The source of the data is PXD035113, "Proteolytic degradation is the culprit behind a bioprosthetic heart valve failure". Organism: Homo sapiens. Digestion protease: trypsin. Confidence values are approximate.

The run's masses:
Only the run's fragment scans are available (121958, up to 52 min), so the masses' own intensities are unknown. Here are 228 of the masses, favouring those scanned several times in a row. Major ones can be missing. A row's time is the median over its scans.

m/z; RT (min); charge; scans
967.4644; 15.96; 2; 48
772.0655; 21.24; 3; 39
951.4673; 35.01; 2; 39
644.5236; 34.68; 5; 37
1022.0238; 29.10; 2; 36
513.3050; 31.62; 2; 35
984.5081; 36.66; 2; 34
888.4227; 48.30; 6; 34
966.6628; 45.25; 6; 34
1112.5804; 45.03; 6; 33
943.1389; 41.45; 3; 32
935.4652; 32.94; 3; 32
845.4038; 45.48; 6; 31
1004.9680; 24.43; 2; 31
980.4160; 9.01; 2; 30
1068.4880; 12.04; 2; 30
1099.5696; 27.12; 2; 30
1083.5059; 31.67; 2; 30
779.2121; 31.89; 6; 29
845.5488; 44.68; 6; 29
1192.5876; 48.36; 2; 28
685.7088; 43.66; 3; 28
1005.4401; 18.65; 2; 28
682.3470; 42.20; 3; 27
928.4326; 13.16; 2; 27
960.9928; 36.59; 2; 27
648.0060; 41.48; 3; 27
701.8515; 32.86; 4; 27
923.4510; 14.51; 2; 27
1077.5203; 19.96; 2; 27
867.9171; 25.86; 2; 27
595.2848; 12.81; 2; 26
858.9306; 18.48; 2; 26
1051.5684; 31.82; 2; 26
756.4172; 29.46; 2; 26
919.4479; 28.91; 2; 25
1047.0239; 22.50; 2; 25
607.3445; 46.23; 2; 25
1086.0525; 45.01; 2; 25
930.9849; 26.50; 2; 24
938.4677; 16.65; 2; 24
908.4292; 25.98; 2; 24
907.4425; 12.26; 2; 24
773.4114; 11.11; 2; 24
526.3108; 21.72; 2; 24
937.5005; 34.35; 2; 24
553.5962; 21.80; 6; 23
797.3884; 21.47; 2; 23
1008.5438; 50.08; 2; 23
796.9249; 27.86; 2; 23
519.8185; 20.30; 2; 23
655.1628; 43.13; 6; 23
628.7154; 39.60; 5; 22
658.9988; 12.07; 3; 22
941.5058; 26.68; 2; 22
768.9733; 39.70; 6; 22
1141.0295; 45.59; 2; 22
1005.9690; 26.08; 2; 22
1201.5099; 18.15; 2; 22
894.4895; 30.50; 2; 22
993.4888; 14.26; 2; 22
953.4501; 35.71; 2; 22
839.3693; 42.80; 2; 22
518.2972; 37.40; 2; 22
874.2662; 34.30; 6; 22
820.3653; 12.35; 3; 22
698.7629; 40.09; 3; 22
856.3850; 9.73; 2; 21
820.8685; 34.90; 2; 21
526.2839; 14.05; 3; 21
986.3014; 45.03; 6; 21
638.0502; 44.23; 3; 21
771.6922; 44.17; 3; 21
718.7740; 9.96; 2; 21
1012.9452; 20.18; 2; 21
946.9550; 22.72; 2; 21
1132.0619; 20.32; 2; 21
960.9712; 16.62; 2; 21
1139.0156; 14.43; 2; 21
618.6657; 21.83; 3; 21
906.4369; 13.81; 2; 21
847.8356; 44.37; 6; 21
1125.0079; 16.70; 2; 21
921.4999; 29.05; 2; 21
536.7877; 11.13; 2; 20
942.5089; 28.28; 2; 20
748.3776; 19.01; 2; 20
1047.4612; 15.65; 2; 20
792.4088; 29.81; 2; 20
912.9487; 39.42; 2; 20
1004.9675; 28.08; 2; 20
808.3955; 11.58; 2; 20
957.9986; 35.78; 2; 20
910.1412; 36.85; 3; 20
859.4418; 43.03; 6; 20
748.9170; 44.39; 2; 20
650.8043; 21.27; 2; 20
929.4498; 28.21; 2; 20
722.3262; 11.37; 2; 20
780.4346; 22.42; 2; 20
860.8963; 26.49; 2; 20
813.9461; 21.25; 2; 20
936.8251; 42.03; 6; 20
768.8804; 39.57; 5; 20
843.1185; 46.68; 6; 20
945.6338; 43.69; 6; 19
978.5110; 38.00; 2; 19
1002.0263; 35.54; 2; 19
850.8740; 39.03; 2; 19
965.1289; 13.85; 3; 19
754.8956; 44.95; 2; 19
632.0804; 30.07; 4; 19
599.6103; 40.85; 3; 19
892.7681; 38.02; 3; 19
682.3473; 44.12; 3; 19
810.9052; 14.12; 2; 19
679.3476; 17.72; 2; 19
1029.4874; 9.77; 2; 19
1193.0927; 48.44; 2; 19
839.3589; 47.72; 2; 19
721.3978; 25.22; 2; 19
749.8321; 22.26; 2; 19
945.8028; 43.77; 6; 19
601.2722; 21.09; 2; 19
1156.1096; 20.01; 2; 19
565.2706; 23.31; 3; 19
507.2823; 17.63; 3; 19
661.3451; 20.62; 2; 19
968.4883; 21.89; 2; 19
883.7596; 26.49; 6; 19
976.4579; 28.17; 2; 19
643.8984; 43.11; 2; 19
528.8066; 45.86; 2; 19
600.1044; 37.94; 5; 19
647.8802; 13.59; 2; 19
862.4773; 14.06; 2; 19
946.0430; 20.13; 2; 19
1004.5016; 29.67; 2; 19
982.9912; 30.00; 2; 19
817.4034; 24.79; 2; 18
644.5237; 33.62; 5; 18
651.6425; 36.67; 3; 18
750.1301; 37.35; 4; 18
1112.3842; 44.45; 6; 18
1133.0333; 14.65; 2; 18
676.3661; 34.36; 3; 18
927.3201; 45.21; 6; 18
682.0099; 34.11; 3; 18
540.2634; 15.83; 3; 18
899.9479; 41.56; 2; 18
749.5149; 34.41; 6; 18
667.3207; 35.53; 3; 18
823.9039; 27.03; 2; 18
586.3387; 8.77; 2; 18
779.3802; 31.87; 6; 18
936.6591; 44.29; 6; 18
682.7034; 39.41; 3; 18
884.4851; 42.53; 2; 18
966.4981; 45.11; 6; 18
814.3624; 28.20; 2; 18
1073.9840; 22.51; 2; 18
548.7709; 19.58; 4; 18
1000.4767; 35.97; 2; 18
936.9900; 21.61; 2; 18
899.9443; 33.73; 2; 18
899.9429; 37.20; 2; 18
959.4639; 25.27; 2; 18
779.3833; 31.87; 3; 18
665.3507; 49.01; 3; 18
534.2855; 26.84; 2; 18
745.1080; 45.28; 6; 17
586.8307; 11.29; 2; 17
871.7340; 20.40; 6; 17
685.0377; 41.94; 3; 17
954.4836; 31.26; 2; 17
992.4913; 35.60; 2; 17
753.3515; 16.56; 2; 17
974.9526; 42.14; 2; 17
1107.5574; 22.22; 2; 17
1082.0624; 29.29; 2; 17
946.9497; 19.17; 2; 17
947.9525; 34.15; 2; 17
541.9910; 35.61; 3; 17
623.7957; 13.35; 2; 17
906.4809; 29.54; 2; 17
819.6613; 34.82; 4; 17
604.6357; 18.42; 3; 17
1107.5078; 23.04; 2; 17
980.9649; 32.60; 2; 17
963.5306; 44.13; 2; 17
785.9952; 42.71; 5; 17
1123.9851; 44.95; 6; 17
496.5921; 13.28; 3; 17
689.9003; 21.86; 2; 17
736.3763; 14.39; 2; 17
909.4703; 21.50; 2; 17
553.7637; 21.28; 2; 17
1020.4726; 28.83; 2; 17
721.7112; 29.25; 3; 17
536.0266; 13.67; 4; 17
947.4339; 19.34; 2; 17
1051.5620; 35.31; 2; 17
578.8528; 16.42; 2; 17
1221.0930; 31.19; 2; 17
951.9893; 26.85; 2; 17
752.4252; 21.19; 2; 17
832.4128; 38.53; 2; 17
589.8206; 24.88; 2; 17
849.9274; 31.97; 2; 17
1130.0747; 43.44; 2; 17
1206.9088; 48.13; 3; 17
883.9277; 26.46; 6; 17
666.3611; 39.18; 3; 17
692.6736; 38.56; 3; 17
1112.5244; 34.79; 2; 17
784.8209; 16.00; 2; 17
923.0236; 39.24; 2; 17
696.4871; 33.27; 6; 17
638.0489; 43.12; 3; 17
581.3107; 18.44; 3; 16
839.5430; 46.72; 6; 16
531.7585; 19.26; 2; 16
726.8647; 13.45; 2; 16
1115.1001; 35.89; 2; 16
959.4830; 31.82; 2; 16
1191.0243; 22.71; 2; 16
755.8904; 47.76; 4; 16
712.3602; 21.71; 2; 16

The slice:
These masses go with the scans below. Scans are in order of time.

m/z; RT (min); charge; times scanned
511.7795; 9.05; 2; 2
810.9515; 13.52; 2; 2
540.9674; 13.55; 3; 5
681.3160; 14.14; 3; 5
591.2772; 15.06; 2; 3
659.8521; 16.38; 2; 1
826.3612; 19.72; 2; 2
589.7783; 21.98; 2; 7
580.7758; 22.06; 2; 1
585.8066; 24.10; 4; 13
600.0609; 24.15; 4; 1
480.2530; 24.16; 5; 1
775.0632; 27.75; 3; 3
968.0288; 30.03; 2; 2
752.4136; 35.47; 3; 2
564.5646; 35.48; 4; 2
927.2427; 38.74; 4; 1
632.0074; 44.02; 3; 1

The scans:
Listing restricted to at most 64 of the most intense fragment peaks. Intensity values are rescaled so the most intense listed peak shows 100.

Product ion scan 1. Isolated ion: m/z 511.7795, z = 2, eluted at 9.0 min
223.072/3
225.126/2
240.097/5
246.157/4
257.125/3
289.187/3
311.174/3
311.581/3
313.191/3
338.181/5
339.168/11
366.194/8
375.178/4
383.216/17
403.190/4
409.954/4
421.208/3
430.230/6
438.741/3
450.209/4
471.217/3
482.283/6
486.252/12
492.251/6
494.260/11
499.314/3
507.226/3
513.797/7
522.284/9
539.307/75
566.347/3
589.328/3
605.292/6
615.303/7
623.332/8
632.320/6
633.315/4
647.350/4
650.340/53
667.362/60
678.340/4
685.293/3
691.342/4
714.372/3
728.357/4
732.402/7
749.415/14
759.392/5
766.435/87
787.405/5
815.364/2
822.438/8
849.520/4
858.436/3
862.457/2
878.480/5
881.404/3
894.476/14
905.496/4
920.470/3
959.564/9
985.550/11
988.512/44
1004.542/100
Possible sequences:
* QQVQGVHAR [99%]
Peak labels:
240.10: b(2)-NH3
246.16: y(2)
257.13: b(2)
338.18: b(3)-H2O
339.17: b(3)-NH3
366.19: y(3)-NH3
383.22: y(3)
482.28: y(4)
522.28: y(5)-NH3
539.31: y(5)
650.34: y(6)-NH3
667.36: y(6)
749.42: y(7)-NH3
759.39: b(7)-H2O
766.44: y(7)

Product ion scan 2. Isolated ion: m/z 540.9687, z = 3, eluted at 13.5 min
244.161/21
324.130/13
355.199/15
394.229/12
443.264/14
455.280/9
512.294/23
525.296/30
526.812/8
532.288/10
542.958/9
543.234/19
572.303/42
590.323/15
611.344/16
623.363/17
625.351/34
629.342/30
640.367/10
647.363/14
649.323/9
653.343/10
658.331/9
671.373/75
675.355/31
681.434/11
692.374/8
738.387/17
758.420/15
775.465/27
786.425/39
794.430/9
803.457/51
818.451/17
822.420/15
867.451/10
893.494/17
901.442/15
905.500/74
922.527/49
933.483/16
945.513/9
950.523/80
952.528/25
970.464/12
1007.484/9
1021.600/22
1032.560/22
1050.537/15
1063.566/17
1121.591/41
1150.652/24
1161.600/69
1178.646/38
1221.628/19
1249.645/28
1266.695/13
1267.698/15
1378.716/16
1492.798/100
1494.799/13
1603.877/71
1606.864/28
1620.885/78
Possible sequences:
* KGLRQGYFVEAQPK [99%]
Peak labels:
244.16: y(2)
355.20: y(3)-NH3
443.26: y(4)
525.30: b(9)++
572.30: y(5)
623.36: b(6)-NH3
653.34: y(11)-NH3++
671.37: y(6)
738.39: y(13)-NH3++
786.43: b(7)-NH3
803.46: b(7)
818.45: y(7)
922.53: a(8)
933.48: b(8)-NH3
950.52: b(8)
1032.56: b(9)-NH3
1161.60: b(10)-NH3
1178.65: b(10)
1249.65: b(11)
1492.80: y(13)
1620.89: parent

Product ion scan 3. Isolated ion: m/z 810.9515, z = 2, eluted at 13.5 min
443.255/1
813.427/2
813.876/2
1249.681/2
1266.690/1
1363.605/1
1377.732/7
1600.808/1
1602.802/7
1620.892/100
Possible sequences:
* KGLRQGYFVEAQPK [60%]
* anything else [40%]
Peak labels:
443.26: y(4)
1249.68: b(11)
1377.73: b(12)
1620.89: parent

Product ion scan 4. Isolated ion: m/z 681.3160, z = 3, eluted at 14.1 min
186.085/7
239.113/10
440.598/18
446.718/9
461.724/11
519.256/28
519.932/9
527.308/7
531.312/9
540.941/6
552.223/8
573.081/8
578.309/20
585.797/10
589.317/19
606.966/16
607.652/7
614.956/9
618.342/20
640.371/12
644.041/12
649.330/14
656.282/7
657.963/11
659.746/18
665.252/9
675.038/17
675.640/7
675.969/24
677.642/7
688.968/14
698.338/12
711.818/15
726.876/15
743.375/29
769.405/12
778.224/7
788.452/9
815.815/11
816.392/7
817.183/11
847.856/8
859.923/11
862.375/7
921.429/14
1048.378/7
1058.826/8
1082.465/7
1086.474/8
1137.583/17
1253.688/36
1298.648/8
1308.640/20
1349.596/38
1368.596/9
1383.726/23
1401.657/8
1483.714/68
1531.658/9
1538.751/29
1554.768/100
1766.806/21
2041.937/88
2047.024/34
Possible sequences: no reliable match

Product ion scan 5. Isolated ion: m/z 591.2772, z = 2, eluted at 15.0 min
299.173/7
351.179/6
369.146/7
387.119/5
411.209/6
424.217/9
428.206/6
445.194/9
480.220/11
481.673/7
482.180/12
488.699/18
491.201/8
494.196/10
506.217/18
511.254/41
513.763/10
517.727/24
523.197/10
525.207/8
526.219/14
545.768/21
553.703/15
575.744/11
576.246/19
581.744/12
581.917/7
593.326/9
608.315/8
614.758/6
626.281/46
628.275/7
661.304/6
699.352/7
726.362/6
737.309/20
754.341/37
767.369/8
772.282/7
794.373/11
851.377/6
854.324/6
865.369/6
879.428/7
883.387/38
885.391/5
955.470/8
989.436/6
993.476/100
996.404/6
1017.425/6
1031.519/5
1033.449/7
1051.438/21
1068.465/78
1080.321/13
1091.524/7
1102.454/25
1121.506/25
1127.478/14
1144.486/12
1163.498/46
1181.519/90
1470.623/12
Possible sequences:
* LGQEQDSYGGK [99%]
Peak labels:
299.17: b(3)
424.22: y(4)
511.25: y(5)
526.22: y(10)-NH3++
626.28: y(6)
737.31: y(7)-NH3
754.34: y(7)
865.37: y(8)-H2O
883.39: y(8)
1017.43: b(10)-H2O
1051.44: y(10)-NH3
1068.47: y(10)

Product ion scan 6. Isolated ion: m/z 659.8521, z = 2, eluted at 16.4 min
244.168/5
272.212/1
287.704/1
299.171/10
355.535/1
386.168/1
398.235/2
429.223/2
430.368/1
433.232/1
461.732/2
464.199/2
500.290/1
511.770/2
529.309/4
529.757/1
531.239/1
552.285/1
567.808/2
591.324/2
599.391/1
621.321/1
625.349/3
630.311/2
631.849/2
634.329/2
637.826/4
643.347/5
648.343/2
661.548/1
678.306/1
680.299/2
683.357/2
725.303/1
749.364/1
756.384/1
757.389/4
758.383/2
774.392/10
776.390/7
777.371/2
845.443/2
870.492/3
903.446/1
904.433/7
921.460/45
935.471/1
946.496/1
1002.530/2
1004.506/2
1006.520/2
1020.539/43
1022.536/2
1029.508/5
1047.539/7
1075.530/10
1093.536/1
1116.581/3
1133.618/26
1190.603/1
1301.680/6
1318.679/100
Possible sequences:
* GQIVFMNREPK [99%]
Peak labels:
244.17: y(2)
299.17: b(3)
398.24: b(4)
529.31: y(4)
529.76: b(9)-NH3++
625.35: y(5)-H2O
643.35: y(5)
756.38: y(6)-H2O
774.39: y(6)
903.45: y(7)-H2O
904.43: y(7)-NH3
921.46: y(7)
946.50: b(8)
1002.53: y(8)-H2O
1020.54: y(8)
1047.54: a(9)
1075.53: b(9)
1116.58: y(9)-NH3
1133.62: y(9)

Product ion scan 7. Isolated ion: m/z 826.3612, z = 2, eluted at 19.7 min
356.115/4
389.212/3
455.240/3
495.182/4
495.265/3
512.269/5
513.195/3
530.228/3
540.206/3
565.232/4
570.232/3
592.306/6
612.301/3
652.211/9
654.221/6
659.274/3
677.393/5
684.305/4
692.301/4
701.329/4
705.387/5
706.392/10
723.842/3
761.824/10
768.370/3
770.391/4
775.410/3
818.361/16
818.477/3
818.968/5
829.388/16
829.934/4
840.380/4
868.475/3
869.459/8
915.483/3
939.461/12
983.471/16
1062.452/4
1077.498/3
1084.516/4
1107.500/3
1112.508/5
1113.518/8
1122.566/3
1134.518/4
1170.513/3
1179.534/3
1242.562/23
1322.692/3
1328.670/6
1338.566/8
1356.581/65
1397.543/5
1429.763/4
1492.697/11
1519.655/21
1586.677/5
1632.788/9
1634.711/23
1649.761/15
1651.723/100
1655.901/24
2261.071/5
Possible sequences:
* IHHGFLYDEEDYN [90%]
Peak labels:
455.24: int HGFL
592.31: b(5)
652.21: y(5)-NH3
677.39: a(6)
705.39: b(6)
983.47: b(8)
1084.52: a(9)
1112.51: b(9)
1338.57: b(11)-H2O
1356.58: b(11)
1519.66: b(12)

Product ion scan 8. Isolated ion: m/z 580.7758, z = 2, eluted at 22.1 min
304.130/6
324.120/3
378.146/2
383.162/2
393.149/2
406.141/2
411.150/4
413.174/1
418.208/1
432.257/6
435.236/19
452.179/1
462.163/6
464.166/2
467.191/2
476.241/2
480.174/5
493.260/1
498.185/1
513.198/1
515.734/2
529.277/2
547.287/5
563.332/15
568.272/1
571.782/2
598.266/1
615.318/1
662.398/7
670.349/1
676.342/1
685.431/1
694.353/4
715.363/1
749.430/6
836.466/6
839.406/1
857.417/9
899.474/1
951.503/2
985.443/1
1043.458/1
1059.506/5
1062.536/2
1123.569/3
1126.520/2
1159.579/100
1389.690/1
Possible sequences:
* T[Dehydrated]GYYFDGISR [30%]
* anything else [70%]
Peak labels:
304.13: b(3)
432.26: y(4)
467.19: b(4)
529.28: y(5)-H2O
547.29: y(5)
676.34: y(6)-H2O
694.35: y(6)
839.41: y(7)-H2O
857.42: y(7)

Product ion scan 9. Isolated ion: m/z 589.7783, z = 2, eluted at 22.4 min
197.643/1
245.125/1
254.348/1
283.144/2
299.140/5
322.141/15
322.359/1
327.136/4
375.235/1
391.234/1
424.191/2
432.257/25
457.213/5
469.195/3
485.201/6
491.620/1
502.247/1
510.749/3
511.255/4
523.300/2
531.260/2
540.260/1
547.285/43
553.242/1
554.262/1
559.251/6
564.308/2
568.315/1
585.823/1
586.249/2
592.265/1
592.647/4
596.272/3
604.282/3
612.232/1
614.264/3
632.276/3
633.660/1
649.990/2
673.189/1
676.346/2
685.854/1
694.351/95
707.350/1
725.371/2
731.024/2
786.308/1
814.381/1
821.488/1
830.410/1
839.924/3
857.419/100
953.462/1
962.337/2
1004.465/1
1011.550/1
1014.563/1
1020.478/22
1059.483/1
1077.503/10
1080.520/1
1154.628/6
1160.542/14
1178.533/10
Possible sequences:
* TGYYFDGISR [99%]
Peak labels:
245.13: y(2)-NH3
299.14: int YY-CO
322.14: b(3)
327.14: int YY
375.24: y(3)
432.26: y(4)
457.21: a(4)
485.20: b(4)
510.75: y(8)++
547.29: y(5)
604.28: a(5)
614.26: b(5)-H2O
632.28: b(5)
676.35: y(6)-H2O
694.35: y(6)
786.31: b(7)-H2O
857.42: y(7)
1020.48: y(8)
1059.48: y(9)-H2O
1077.50: y(9)

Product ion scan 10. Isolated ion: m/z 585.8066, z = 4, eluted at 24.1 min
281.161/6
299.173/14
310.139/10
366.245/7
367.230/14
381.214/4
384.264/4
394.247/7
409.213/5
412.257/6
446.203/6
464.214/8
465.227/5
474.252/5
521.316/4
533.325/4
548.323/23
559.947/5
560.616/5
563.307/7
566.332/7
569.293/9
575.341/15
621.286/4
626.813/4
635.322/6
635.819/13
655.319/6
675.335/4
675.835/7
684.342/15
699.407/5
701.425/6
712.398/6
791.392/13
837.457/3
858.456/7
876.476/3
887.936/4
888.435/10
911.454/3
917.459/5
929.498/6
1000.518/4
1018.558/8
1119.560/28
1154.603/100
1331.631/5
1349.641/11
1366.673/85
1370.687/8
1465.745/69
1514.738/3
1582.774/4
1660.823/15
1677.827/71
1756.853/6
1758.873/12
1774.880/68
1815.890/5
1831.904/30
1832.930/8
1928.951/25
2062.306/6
Possible sequences:
* QLGLPGPPDVPDHAAYHPFRR [99%]
Peak labels:
281.16: b(3)-H2O
299.17: b(3)
310.14: int PPD
384.26: a(4)
394.25: b(4)-H2O
412.26: b(4)
464.21: int PGPPD
548.32: b(6)-H2O
559.95: y(14)+++
566.33: b(6)
569.29: y(9)-NH3++
575.34: y(4)
621.29: int PPDVPD
635.32: y(10)++
675.34: y(11)-NH3++
712.40: y(5)
887.94: y(15)++
1000.52: y(8)-NH3
1154.60: y(9)
1349.64: y(11)-NH3
1366.67: y(11)
1465.75: b(15)
1660.82: y(14)-NH3
1677.83: y(14)
1756.85: y(15)-H2O
1774.88: y(15)
1831.90: y(16)
1928.95: y(17)

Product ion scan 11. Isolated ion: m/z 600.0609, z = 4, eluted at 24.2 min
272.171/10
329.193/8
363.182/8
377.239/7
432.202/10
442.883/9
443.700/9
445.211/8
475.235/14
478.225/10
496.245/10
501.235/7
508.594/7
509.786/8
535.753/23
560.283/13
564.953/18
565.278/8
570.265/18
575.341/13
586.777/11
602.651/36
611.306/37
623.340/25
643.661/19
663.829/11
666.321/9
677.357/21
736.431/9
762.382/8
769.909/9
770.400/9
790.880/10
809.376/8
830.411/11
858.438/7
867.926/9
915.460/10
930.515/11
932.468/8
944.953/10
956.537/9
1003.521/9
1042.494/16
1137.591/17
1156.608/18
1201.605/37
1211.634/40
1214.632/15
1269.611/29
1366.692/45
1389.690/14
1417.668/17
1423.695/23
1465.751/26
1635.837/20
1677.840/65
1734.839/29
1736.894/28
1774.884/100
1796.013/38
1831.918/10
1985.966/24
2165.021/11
Relative to scan 10, the neutral mass is about 57.02 Da heavier. Recurring here: that scan's b(15) and y(4). Shifted by that mass, divided by the ion's charge: that scan's y(9) to 1211.63, y(10)++ to 663.83, y(11) to 1423.70, y(14) to 1734.84, y(15) to 1831.92.
Possible sequences:
* QLGLPGPPDVPDHAAYH[Carbamidomethyl]PFRR [70%]
* anything else [30%]
Peak labels:
442.88: y(10)+++
475.24: y(11)+++
575.34: y(4)
611.31: y(15)+++
663.83: y(10)++
858.44: b(9)-NH3
867.93: y(14)++
915.46: y(6)-NH3
932.47: y(6)
944.95: y(16)++
956.54: b(10)-H2O
1003.52: y(7)
1211.63: y(9)
1423.70: y(11)
1465.75: b(15)
1734.84: y(14)
1831.92: y(15)
1985.97: y(17)

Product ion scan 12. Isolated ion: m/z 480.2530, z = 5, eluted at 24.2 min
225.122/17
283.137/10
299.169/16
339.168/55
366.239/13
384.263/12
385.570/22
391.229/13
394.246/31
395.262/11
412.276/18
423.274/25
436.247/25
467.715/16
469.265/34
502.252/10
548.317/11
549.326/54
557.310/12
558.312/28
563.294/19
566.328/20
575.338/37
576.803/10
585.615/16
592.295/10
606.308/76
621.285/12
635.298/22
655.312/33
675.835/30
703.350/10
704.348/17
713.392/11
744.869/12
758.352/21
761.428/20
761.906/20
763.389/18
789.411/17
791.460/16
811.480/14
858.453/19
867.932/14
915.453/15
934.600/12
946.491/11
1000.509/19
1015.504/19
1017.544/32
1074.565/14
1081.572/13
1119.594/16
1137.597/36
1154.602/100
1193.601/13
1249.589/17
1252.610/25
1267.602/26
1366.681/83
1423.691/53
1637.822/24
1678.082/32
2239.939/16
Possible sequences:
* QLGLPGPPDVPDH[Carbamidomethyl]AAYHPFRR [20%]
* QLGLPGPPD[Carbamidomethyl]VPDHAAYHPFRR [5%]
* QLGLPGPPDVPDHAAYH[Carbamidomethyl]PFRR [5%]
* anything else [70%]
The site of the modification is ambiguous.
Peak labels (best match):
225.12: b(2)-NH3
299.17: b(3)
394.25: b(4)-H2O
548.32: b(6)-H2O
558.31: y(4)-NH3
566.33: b(6)
575.34: y(4)
606.31: y(9)++
621.29: int PPDVPD
655.31: y(10)-NH3++
703.35: y(11)-H2O++
867.93: y(14)++
946.49: y(7)
1000.51: y(8)-NH3
1017.54: y(8)
1423.69: y(11)

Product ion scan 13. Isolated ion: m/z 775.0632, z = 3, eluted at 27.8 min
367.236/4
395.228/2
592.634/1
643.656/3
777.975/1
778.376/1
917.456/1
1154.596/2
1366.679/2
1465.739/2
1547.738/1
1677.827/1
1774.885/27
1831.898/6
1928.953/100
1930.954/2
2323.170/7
Against scan 10, this peptide measures about 17.03 Da lighter. The peaks in common include that scan's y(9), y(11), y(14), y(15), y(16) and y(17). Shifted by that mass: scan 10's b(4) to 395.23.
Possible sequences:
* [Gln->pyro-Glu]-QLGLPGPPDVPDHAAYHPFRR [90%]
Peak labels:
367.24: a(4)
395.23: b(4)
1154.60: y(9)
1366.68: y(11)
1465.74: y(12)
1677.83: y(14)
1774.89: y(15)
1831.90: y(16)
1928.95: y(17)
2323.17: parent

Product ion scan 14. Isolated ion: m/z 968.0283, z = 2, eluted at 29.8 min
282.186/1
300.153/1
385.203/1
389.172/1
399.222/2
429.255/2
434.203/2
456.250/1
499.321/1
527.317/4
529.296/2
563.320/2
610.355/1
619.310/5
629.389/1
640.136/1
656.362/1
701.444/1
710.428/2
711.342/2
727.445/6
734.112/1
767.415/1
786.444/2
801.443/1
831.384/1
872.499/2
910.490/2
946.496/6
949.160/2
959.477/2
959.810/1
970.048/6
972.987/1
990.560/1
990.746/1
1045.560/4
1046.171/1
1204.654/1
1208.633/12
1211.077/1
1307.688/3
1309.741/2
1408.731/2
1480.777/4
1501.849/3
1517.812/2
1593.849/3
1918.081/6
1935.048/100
Possible sequences:
* VKDLATVYVDVLK[Carbamidomethyl]DSGR [35%]
* anything else [65%]
Peak labels:
300.15: int DLA
434.20: y(4)
499.32: a(5)
527.32: b(5)
610.36: b(6)-H2O
619.31: y(5)
727.45: b(7)
872.50: b(8)-H2O
946.50: y(8)
1045.56: y(9)
1208.63: y(10)
1307.69: y(11)
1408.73: y(12)
1501.85: b(13)
1935.05: parent

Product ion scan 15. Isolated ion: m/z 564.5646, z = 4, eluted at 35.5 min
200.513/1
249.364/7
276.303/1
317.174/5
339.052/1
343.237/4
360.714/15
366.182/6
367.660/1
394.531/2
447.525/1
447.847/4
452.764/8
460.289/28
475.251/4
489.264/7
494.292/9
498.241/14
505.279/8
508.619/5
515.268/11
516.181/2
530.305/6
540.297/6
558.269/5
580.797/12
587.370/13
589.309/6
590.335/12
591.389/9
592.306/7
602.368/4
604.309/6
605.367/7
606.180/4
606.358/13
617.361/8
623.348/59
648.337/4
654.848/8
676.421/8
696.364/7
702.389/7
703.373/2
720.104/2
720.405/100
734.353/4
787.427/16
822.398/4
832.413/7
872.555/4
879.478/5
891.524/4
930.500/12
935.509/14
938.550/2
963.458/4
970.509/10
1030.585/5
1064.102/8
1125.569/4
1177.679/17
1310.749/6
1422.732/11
Possible sequences:
* AKVFKDVFLEMNIPYSVVR [90%]
Peak labels:
460.29: y(4)
475.25: int DVFL
604.31: y(10)++
623.35: y(5)
654.85: b(11)++
702.39: y(6)-H2O
703.37: y(6)-NH3
720.41: y(6)
832.41: y(14)-H2O++
930.50: y(8)-NH3
970.51: y(16)-NH3++
1177.68: b(10)
1422.73: b(12)

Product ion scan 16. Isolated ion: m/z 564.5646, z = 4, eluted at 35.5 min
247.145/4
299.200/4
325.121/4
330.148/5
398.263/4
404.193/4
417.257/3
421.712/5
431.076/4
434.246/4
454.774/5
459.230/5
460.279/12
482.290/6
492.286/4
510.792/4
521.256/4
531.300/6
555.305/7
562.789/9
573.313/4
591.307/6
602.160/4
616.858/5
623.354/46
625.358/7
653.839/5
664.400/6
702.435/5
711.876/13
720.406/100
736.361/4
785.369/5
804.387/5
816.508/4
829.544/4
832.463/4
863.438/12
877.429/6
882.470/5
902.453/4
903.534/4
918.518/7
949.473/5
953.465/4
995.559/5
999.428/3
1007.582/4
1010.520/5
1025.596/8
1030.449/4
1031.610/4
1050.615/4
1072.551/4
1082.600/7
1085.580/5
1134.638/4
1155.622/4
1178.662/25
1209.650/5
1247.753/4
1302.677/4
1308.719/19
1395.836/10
Same precursor as scan 15 and at about the same time. Recurring here: scan 15's y(4), y(5) and y(6).
Possible sequences:
* AKVFKDVFLEMNIPYSVVR [90%]
Peak labels:
247.15: int VF
460.28: y(4)
623.35: y(5)
711.88: b(12)++
720.41: y(6)
918.52: b(8)-NH3
1031.61: b(9)-NH3
1302.68: y(11)-H2O
1308.72: b(11)

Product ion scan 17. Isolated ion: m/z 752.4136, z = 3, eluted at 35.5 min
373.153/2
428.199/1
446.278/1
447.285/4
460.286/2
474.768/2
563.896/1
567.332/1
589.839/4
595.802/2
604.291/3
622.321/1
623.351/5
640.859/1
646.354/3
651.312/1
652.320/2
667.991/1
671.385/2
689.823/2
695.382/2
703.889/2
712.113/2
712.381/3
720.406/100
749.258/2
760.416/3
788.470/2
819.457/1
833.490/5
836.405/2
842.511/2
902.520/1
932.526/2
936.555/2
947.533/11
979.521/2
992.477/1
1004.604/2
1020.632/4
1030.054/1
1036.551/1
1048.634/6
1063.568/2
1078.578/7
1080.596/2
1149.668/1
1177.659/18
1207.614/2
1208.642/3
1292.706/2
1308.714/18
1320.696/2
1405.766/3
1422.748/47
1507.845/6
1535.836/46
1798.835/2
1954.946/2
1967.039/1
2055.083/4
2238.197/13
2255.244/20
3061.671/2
Same neutral mass as scan 15, in a different charge state and at about the same time. Recurring here: scan 15's b(10), b(12), y(4), y(5) and y(6).
Possible sequences:
* AKVFKDVFLEMNIPYSVVR [99%]
Peak labels:
446.28: b(4)
460.29: y(4)
595.80: y(10)-NH3++
623.35: y(5)
671.39: b(6)-H2O
720.41: y(6)
788.47: b(7)
833.49: y(7)
947.53: y(8)
1020.63: a(9)
1048.63: b(9)
1078.58: y(9)
1149.67: a(10)
1177.66: b(10)
1207.61: y(10)
1308.71: b(11)
1320.70: y(11)
1422.75: b(12)
1507.85: a(13)
1535.84: b(13)
2255.24: parent

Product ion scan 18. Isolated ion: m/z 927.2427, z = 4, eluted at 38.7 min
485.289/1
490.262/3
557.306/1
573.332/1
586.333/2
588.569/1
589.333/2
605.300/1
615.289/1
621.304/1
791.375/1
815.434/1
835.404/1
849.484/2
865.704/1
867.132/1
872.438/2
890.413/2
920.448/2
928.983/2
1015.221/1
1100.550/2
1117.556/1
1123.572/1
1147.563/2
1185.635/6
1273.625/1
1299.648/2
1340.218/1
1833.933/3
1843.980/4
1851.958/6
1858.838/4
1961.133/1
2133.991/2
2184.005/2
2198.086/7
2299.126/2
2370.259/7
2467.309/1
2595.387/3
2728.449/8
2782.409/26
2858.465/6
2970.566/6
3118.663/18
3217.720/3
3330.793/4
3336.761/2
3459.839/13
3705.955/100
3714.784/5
Possible sequences:
* VFKDVFLEMNIPYSVVRGEQIQLKGTVYNYR [90%]
Peak labels:
490.26: b(4)
557.31: y(9)++
589.33: b(5)
615.29: y(4)
849.48: b(7)
865.70: y(29)++++
872.44: y(7)
1185.64: y(20)++
2370.26: y(20)
2728.45: y(23)
2970.57: y(25)
3459.84: y(29)
3705.96: parent

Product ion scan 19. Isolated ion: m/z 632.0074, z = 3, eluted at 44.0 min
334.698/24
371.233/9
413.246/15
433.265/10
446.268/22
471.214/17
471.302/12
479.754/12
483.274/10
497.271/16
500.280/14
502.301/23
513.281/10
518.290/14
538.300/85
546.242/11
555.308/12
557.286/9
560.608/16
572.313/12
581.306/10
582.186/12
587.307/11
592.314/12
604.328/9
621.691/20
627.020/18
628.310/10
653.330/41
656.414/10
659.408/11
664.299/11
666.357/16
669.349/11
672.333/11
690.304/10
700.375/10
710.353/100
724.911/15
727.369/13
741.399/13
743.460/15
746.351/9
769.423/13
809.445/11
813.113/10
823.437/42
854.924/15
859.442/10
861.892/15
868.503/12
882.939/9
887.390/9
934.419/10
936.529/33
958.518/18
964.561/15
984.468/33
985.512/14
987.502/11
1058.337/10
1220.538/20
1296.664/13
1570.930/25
Possible sequences:
* AFLNGALDGVILGDYLSR [90%]
Peak labels:
518.29: y(9)++
538.30: y(4)
557.29: b(6)-NH3
604.33: y(11)++
653.33: y(5)
710.35: y(6)
724.91: y(14)++
823.44: y(7)
859.44: b(9)
936.53: y(8)
958.52: b(10)

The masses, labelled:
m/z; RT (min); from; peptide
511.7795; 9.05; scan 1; QQVQGVHAR
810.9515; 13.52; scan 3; KGLRQGYFVEAQPK (uncertain)
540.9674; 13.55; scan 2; KGLRQGYFVEAQPK
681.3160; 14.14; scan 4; unlabelled
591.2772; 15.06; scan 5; LGQEQDSYGGK
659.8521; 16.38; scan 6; GQIVFMNREPK
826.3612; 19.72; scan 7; IHHGFLYDEEDYN
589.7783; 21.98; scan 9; TGYYFDGISR
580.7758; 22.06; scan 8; T[Dehydrated]GYYFDGISR (only a guess)
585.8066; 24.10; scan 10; QLGLPGPPDVPDHAAYHPFRR
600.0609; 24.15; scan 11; QLGLPGPPDVPDHAAYH[Carbamidomethyl]PFRR (uncertain)
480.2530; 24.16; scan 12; QLGLPGPPDVPDH[Carbamidomethyl]AAYHPFRR (only a guess)
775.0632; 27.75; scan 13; [Gln->pyro-Glu]-QLGLPGPPDVPDHAAYHPFRR
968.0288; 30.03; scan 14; VKDLATVYVDVLK[Carbamidomethyl]DSGR (only a guess)
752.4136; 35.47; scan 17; AKVFKDVFLEMNIPYSVVR
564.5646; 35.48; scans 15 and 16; AKVFKDVFLEMNIPYSVVR
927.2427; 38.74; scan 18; VFKDVFLEMNIPYSVVRGEQIQLKGTVYNYR
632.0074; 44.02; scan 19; AFLNGALDGVILGDYLSR